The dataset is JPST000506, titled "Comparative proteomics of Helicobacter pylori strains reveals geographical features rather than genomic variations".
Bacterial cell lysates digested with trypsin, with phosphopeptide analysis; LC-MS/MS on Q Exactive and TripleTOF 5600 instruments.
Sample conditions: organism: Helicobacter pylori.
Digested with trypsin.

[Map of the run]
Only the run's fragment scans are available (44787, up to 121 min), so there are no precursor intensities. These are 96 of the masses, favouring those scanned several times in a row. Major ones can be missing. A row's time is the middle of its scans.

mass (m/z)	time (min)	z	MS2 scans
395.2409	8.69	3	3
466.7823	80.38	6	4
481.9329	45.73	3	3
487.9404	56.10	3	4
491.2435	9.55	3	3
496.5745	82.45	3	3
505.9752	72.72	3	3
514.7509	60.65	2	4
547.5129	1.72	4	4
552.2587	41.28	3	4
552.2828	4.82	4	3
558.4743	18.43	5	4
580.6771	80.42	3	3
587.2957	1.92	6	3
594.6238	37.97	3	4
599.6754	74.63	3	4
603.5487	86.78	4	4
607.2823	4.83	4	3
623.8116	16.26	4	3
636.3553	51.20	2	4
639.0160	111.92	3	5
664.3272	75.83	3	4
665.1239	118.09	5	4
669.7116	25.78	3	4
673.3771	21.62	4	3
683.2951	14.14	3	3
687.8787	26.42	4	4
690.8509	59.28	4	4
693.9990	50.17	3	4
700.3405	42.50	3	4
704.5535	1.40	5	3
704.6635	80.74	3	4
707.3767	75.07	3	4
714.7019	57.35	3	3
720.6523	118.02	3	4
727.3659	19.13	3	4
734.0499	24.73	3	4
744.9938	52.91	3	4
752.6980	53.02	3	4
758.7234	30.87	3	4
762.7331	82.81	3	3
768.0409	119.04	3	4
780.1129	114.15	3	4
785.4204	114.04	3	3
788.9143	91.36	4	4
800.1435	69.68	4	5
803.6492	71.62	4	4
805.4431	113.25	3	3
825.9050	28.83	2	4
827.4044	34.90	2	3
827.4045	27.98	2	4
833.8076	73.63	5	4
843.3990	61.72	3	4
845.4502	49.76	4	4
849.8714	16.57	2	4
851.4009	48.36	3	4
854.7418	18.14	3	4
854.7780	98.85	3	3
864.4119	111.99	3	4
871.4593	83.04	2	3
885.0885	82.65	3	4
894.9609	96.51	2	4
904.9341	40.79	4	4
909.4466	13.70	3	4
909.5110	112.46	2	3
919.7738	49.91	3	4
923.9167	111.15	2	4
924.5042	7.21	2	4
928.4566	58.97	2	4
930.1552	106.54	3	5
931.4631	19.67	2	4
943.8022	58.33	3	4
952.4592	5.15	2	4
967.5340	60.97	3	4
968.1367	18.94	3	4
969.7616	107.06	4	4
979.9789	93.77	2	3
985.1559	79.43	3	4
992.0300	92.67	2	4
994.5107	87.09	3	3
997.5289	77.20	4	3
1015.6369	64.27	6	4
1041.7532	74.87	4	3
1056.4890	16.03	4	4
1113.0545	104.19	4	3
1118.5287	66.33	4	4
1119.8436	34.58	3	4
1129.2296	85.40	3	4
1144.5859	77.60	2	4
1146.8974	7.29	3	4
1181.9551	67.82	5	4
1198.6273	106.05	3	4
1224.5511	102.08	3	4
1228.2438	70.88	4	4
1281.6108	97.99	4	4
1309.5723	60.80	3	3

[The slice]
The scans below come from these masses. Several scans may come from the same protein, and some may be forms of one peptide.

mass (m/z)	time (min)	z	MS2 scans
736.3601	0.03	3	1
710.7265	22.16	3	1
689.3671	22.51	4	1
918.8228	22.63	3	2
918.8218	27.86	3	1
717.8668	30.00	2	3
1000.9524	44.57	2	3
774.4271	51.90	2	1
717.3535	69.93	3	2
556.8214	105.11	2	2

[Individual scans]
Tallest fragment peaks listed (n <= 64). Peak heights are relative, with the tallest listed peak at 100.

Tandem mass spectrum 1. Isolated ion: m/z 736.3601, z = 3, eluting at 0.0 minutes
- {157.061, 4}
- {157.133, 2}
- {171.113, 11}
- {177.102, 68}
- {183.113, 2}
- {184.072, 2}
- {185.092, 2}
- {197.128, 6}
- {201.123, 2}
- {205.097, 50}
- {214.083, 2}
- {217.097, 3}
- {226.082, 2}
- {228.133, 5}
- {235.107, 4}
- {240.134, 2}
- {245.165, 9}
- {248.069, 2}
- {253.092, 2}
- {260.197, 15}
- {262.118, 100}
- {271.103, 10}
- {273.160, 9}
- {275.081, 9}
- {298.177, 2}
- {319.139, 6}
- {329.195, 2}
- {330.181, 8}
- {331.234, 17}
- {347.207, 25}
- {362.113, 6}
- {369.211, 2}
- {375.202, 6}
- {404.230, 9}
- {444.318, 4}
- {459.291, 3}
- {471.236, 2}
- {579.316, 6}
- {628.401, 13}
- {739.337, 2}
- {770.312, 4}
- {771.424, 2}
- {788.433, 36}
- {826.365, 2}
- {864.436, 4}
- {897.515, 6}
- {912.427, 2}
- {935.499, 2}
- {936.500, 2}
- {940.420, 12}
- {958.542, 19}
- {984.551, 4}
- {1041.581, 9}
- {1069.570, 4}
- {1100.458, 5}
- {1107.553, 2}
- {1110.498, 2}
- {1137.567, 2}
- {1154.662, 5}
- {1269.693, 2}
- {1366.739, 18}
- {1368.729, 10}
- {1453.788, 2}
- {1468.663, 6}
Assignment: GFGLGGC[Carbamidomethyl]SPDIM[Carbamidomethyl]GIC[Carbamidomethyl]PSIAIK
Match confidence: long shot
Other possibilities: GFGLGGC[Carbamidomethyl]SPD[Carbamidomethyl]IMGIC[Carbamidomethyl]PSIAIK [long shot]; [Carbamidomethyl]-GFGLGGC[Carbamidomethyl]SPDIMGIC[Carbamidomethyl]PSIAIK [long shot]
Positional isomers that this scan does not fully resolve.
Marked peaks, assuming the first: internal GL = 171.11; a2 = 177.10; internal SI-H2O = 183.11; internal SP = 185.09; internal SI = 201.12; b2 = 205.10; internal GLG = 228.13; internal C[Carbamidomethyl]S = 248.07; y2 = 260.20; b3 = 262.12; internal GGC[Carbamidomethyl] = 275.08; internal PSI = 298.18; y3 = 331.23; a4 = 347.21; internal GGC[Carbamidomethyl]S = 362.11; internal PSIA = 369.21; b4 = 375.20; y4 = 444.32; b6-H2O = 471.24; y6 = 628.40; y7 = 788.43; y9 = 958.54

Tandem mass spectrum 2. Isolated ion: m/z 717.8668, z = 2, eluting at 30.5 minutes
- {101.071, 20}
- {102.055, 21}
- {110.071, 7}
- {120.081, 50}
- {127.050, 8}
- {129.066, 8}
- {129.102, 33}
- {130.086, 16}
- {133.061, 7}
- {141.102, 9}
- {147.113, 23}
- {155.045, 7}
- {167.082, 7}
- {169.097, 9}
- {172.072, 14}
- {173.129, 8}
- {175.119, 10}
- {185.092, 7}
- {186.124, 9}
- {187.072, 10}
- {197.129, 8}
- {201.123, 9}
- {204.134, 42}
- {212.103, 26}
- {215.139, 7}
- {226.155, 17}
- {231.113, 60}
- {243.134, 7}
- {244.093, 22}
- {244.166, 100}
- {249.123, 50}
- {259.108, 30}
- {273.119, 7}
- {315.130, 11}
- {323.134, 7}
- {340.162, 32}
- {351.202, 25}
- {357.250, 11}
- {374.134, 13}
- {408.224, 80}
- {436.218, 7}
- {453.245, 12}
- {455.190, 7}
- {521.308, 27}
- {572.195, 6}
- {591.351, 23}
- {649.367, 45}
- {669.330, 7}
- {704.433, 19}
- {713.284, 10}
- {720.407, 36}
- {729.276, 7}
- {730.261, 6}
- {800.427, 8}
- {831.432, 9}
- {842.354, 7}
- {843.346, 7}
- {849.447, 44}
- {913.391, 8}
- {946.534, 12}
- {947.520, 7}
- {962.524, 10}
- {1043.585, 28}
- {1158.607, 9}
Assignment: EFDPNQLSFLPK
Match confidence: near certain
Marked peaks: Q immonium = 101.07; a1 = 102.06; F immonium = 120.08; y1-H2O = 129.10; y1-NH3 = 130.09; y1 = 147.11; y2-H2O = 226.16; y2 = 244.17; a2 = 249.12; b2-H2O = 259.11; internal PNQ = 340.16; y3 = 357.25; b3-H2O = 374.13; internal PNQL = 453.25; internal DPNQ = 455.19; y5 = 591.35; y6 = 704.43; b6-H2O = 713.28; y8 = 946.53; y9 = 1043.59; y10 = 1158.61

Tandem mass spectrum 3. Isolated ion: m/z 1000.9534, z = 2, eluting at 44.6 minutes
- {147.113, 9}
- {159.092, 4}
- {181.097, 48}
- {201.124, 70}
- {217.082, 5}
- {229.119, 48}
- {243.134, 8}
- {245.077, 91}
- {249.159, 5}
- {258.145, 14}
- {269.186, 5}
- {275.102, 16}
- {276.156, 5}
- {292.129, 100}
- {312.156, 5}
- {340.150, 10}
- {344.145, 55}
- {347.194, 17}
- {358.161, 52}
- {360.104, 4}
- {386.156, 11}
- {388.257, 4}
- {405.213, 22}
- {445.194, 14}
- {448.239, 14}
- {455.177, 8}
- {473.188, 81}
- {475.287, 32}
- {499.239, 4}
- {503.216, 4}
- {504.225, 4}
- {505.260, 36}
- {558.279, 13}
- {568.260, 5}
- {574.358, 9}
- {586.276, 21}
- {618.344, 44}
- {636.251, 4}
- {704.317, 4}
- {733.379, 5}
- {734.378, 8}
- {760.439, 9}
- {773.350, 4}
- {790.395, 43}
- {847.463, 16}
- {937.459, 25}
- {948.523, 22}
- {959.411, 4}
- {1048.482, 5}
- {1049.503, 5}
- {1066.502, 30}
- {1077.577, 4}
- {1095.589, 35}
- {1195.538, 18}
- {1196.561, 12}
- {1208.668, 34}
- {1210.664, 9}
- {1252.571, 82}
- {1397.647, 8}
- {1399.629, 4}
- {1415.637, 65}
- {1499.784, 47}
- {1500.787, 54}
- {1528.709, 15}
Assignment: DIDELYGEEFGDLGTAEK
Match confidence: near certain
Marked peaks: y1 = 147.11; a2 = 201.12; internal DE-CO = 217.08; b2 = 229.12; internal EL = 243.13; internal DE = 245.08; y2-H2O = 258.15; y2 = 276.16; internal IDE-H2O = 340.15; b3 = 344.15; y3 = 347.19; internal IDE = 358.16; a4 = 445.19; y4 = 448.24; b4-H2O = 455.18; b4 = 473.19; y5 = 505.26; a5 = 558.28; b5-H2O = 568.26; b5 = 586.28; y6 = 618.34; y7 = 733.38; y8 = 790.40; y9 = 937.46; y10-H2O = 1048.48; y10 = 1066.50; y11 = 1195.54; y12 = 1252.57; y13-H2O = 1397.65; y13 = 1415.64; y14 = 1528.71

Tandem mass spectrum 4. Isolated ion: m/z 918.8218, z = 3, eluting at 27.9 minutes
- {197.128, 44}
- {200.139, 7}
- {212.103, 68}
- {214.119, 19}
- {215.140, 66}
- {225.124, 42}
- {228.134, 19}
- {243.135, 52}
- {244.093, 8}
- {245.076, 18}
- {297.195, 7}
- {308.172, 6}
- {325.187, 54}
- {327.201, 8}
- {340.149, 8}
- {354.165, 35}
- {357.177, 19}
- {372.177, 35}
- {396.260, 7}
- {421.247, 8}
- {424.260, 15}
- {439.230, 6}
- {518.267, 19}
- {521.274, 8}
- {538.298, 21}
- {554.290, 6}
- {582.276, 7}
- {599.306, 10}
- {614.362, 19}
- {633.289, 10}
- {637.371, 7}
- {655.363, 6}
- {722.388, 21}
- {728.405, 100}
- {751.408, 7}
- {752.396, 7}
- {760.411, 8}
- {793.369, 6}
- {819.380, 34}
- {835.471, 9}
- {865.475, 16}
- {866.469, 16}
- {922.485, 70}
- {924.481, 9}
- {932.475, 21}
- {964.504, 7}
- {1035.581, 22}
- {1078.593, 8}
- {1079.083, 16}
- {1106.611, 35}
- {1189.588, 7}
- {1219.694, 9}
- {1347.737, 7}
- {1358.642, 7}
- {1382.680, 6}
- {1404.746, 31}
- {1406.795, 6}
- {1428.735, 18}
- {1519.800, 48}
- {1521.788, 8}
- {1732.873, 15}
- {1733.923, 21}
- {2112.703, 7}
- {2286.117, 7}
Assignment: ELELNPDIVNVNGGAIAIGHPIGASGAR
Match confidence: near certain
Marked peaks: internal LN-CO = 200.14; internal NP = 212.10; internal VN = 214.12; a2 = 215.14; b2-H2O = 225.12; internal LN = 228.13; b2 = 243.14; internal IGH = 308.17; internal LNP = 325.19; internal IVN = 327.20; b3-H2O = 354.17; internal ELN = 357.18; b3 = 372.18; y6 = 518.27; b5-NH3 = 582.28; b5 = 599.31; y8 = 728.41; y17-NH3++ = 751.41; b7-H2O = 793.37; y9 = 865.48; y19++ = 866.47; y10 = 922.49; b8 = 924.48; y11 = 1035.58; y23++ = 1078.59; y12 = 1106.61; y13 = 1219.69; y15 = 1347.74; y16 = 1404.75

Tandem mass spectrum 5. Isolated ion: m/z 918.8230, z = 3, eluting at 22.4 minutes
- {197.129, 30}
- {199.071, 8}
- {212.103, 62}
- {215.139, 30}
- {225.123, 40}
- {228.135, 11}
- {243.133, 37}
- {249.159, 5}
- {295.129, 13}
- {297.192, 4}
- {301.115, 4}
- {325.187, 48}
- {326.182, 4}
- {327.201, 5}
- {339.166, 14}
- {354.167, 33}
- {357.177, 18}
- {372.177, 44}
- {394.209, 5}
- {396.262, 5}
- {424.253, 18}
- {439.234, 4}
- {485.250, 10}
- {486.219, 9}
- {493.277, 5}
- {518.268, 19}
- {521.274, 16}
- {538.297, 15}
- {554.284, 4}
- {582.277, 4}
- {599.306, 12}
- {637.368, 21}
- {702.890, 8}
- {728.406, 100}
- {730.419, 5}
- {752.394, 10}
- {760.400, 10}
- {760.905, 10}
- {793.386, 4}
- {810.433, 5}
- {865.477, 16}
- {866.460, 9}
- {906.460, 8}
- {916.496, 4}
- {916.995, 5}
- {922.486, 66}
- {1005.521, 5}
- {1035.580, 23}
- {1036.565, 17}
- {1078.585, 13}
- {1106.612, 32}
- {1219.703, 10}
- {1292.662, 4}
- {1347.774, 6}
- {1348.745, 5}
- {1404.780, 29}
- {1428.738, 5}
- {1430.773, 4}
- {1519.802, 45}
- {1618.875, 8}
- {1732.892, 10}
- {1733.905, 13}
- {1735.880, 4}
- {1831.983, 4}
Same precursor as scan 4, but 5 min earlier. Recurring here: scan 4's y8, y9, y10, y11, y12, y13, y19++ and y23++.
Assignment: ELELNPDIVNVNGGAIAIGHPIGASGAR
Match confidence: very likely
Marked peaks: internal NP = 212.10; a2 = 215.14; b2-H2O = 225.12; internal LN = 228.14; b2 = 243.13; internal LNP = 325.19; internal IVN = 327.20; internal ELN-H2O = 339.17; b3-H2O = 354.17; internal ELN = 357.18; b3 = 372.18; y6 = 518.27; b5-NH3 = 582.28; b5 = 599.31; y16++ = 702.89; y8 = 728.41; b7-H2O = 793.39; y9 = 865.48; y19++ = 866.46; b8-H2O = 906.46; y10 = 922.49; b9-H2O = 1005.52; y11 = 1035.58; y23++ = 1078.59; y12 = 1106.61; y13 = 1219.70; y15 = 1347.77; y16 = 1404.78

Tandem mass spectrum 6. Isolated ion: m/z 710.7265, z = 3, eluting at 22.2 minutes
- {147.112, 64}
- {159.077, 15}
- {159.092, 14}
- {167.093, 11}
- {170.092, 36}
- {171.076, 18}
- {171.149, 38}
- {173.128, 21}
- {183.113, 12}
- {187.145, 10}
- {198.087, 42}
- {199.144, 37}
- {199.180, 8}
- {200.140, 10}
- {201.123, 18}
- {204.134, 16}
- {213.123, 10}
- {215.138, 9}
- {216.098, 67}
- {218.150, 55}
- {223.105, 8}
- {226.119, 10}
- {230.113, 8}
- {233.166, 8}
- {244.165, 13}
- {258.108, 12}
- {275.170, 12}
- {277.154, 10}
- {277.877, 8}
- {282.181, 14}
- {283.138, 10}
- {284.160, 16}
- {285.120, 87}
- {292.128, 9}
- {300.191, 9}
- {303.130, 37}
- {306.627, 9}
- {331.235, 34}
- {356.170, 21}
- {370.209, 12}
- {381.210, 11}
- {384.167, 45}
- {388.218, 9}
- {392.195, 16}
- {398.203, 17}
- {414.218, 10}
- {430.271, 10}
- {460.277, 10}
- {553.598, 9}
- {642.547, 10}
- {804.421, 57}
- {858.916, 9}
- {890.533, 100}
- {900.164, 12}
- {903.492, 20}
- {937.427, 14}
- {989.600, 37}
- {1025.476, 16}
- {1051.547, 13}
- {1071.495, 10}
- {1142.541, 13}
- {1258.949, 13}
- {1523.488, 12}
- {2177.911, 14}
Assignment: VVTAPTNGAC[Carbamidomethyl]AVVPSVLLYAK
Match confidence: very likely
Marked peaks: y1 = 147.11; a2 = 171.15; b2 = 199.14; y2-H2O = 200.14; y2-NH3 = 201.12; y2 = 218.15; b3-H2O = 282.18; internal VPS = 284.16; b3 = 300.19; y3 = 381.21; y8 = 890.53; y9 = 989.60; b11-NH3 = 1025.48

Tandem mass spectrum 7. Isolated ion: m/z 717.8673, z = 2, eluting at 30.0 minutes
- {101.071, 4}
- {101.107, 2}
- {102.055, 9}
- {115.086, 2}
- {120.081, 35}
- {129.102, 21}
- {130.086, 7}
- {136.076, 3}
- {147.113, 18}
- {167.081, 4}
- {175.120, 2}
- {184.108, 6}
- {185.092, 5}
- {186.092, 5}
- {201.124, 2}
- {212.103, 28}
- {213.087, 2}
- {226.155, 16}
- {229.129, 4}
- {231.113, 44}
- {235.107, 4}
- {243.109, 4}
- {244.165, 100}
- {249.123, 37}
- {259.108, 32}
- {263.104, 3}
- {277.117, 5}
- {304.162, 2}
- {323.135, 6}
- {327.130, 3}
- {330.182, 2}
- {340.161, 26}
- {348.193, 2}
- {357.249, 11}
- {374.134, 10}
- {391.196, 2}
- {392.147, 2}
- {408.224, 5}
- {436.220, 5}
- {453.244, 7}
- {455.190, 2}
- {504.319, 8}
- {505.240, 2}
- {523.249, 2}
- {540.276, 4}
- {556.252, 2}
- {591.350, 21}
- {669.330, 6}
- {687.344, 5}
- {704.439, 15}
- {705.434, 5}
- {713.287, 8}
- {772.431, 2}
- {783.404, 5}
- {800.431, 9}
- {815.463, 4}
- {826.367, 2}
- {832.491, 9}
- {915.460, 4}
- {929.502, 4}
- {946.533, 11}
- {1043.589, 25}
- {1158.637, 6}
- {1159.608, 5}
The same precursor as scan 2. Shared peaks include that scan's y1, y2, y3, y5, y6, y8 and y9.
Assignment: EFDPNQLSFLPK
Match confidence: near certain
Marked peaks: Q immonium = 101.07; K immonium = 101.11; a1 = 102.06; F immonium = 120.08; y1-H2O = 129.10; y1-NH3 = 130.09; y1 = 147.11; internal PN-CO = 184.11; internal DP-CO = 185.09; internal LS = 201.12; internal PN = 212.10; internal DP = 213.09; y2-H2O = 226.16; internal SF = 235.11; internal NQ = 243.11; y2 = 244.17; a2 = 249.12; b2-H2O = 259.11; internal FD = 263.10; b2 = 277.12; internal DPN = 327.13; internal LSF-H2O = 330.18; internal PNQ = 340.16; internal LSF = 348.19; y3 = 357.25; b3-H2O = 374.13; b3 = 392.15; internal PNQL = 453.24; internal DPNQ = 455.19; y4 = 504.32; internal PNQLS = 540.28; y5 = 591.35; internal PNQLSF = 687.34; y6 = 704.44; b6-H2O = 713.29; y7-NH3 = 815.46; b7-H2O = 826.37; y7 = 832.49; y8-NH3 = 929.50; y8 = 946.53; y9 = 1043.59

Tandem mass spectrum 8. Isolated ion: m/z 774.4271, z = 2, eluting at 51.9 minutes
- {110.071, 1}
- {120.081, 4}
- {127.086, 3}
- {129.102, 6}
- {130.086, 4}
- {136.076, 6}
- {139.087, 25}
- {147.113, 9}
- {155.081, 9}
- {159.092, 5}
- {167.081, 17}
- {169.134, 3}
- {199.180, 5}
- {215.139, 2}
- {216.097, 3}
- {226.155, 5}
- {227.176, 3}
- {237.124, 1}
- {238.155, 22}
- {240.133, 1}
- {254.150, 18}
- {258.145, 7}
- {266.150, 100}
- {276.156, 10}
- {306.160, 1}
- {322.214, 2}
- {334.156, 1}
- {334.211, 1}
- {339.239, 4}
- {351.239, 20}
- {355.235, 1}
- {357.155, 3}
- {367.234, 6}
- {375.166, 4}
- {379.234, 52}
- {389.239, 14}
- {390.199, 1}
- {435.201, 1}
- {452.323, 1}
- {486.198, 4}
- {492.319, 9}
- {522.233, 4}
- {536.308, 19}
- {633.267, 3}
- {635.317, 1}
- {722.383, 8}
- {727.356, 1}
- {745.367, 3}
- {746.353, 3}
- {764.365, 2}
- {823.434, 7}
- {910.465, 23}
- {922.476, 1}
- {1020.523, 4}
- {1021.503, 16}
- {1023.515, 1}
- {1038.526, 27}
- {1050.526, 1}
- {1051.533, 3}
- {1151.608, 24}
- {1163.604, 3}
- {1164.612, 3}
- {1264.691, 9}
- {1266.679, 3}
Assignment: unknown

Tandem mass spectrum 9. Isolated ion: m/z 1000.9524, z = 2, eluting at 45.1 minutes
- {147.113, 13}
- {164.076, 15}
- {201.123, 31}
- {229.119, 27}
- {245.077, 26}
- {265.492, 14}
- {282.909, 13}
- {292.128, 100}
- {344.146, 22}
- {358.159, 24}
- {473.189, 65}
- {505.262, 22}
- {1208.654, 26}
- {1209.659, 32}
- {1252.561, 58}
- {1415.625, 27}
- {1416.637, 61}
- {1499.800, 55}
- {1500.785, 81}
The same precursor as scan 3. The peaks in common include scan 3's b2, b3, b4, y1, y5, y12 and y13.
Assignment: DIDELYGEEFGDLGTAEK
Match confidence: very likely
Marked peaks: y1 = 147.11; a2 = 201.12; b2 = 229.12; b3 = 344.15; internal IDE = 358.16; b4 = 473.19; y5 = 505.26; y12 = 1252.56; y13 = 1415.63

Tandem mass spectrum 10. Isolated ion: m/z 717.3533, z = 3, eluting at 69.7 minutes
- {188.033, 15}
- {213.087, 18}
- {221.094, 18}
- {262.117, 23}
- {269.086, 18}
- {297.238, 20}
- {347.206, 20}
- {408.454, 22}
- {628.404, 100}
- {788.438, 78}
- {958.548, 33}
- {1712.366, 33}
Assignment: GFGLGGC[Carbamidomethyl]SPDIMGIC[Carbamidomethyl]PSIAIK
Match confidence: toss-up
Marked peaks: internal PD = 213.09; b3 = 262.12; y6 = 628.40; y7 = 788.44; y9 = 958.55

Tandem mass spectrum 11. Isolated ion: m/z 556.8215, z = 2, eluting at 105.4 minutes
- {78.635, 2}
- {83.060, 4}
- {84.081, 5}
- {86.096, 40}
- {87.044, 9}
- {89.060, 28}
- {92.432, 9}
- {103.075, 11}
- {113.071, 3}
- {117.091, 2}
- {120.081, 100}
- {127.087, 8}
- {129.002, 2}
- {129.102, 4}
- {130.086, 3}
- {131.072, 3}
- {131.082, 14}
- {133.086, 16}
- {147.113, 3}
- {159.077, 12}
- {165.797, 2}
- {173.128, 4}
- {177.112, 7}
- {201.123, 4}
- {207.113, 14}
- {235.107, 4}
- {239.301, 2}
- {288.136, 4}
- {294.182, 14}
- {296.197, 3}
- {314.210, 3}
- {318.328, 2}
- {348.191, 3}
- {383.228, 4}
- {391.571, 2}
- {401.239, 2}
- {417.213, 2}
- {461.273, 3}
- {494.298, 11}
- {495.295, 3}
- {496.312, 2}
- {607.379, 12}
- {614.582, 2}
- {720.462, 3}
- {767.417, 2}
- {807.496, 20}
Assignment: ASFSILSIFK
Match confidence: near certain
Marked peaks: K-NH3 immonium = 84.08; L/I immonium = 86.10; F immonium = 120.08; y1-H2O = 129.10; y1-NH3 = 130.09; a2 = 131.08; y1 = 147.11; b2 = 159.08; internal SI-CO = 173.13; internal SI = 201.12; internal SF-CO = 207.11; internal SF = 235.11; b3-H2O = 288.14; y2 = 294.18; internal SIL-H2O = 296.20; internal SIL = 314.21; internal FSI = 348.19; internal SILS = 401.24; internal FSIL = 461.27; y4 = 494.30; y5 = 607.38; y6 = 720.46; y7 = 807.50

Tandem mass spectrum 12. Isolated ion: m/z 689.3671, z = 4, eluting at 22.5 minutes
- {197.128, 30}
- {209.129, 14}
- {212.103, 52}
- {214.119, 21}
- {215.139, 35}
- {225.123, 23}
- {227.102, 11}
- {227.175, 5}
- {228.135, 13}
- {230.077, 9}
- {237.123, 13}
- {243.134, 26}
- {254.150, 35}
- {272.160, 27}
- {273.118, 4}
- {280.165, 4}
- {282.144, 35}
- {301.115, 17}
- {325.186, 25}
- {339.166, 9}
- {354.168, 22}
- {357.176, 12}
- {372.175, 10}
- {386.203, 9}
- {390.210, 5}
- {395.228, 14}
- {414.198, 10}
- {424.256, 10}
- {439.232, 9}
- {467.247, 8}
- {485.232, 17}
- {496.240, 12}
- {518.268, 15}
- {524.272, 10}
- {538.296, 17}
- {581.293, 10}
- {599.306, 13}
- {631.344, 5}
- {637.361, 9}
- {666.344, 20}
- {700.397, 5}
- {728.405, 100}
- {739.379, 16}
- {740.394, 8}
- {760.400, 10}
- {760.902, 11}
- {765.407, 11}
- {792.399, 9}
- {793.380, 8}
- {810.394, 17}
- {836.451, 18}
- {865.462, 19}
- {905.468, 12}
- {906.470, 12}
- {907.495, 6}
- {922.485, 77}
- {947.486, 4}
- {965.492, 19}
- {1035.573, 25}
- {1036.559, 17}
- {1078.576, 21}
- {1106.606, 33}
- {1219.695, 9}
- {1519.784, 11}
The same neutral mass as scan 4, at another charge, but 5 min earlier. Recurring here: scan 4's y6, y8, y9, y10, y11, y12, y13 and y23++.
Assignment: ELELNPDIVNVNGGAIAIGHPIGASGAR
Match confidence: very likely
Marked peaks: internal NP = 212.10; internal VN = 214.12; a2 = 215.14; b2-H2O = 225.12; internal LN = 228.14; b2 = 243.13; internal GASG = 273.12; internal LNP = 325.19; internal ELN-H2O = 339.17; b3-H2O = 354.17; internal ELN = 357.18; b3 = 372.18; y4 = 390.21; b4-H2O = 467.25; y6 = 518.27; b5-H2O = 581.29; b5 = 599.31; y7 = 631.34; y14-NH3++ = 637.36; y8 = 728.41; b7-H2O = 793.38; y9 = 865.46; y10-NH3 = 905.47; y10-NH3 isotope = 906.47; y20-NH3++ = 907.50; y10 = 922.49; y11 = 1035.57; y23++ = 1078.58; y12 = 1106.61; y13 = 1219.70

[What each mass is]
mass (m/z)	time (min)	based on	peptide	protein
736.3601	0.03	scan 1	GFGLGGC[Carbamidomethyl]SPDIM[Carbamidomethyl]GIC[Carbamidomethyl]PSIAIK (only a guess)	Acetyl CoA acetyltransferase (A0A238GUZ9), if the peptide is right
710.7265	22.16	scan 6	VVTAPTNGAC[Carbamidomethyl]AVVPSVLLYAK	sdaA
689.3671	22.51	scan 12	ELELNPDIVNVNGGAIAIGHPIGASGAR	Acetyl CoA acetyltransferase (A0A238GUZ9) (or a close relative)
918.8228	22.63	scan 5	ELELNPDIVNVNGGAIAIGHPIGASGAR	Acetyl CoA acetyltransferase (A0A238GUZ9) (or a close relative)
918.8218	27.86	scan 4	ELELNPDIVNVNGGAIAIGHPIGASGAR	Acetyl CoA acetyltransferase (A0A238GUZ9) (or a close relative)
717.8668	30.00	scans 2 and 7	EFDPNQLSFLPK	Energy transducer TonB (A0AAE7P672)
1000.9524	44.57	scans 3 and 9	DIDELYGEEFGDLGTAEK	Energy transducer TonB (A0AAE7P672)
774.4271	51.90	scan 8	unassigned	-
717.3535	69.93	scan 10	GFGLGGC[Carbamidomethyl]SPDIMGIC[Carbamidomethyl]PSIAIK (uncertain)	Acetyl CoA acetyltransferase (A0A238GUZ9), if the peptide is right
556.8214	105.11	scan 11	ASFSILSIFK	sdaA

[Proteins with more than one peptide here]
- Scans 2, 3, 7 and 9: 2 peptides of Energy transducer TonB (HG562_03990, A0AAE7P672). These scans cover residues 173-184 and 204-221 of its 315 residues.
- Scans 6 and 11: 2 peptides of L-serine dehydratase (sdaA, P56072). These scans cover residues 2-11 and 282-302 of its 455 residues.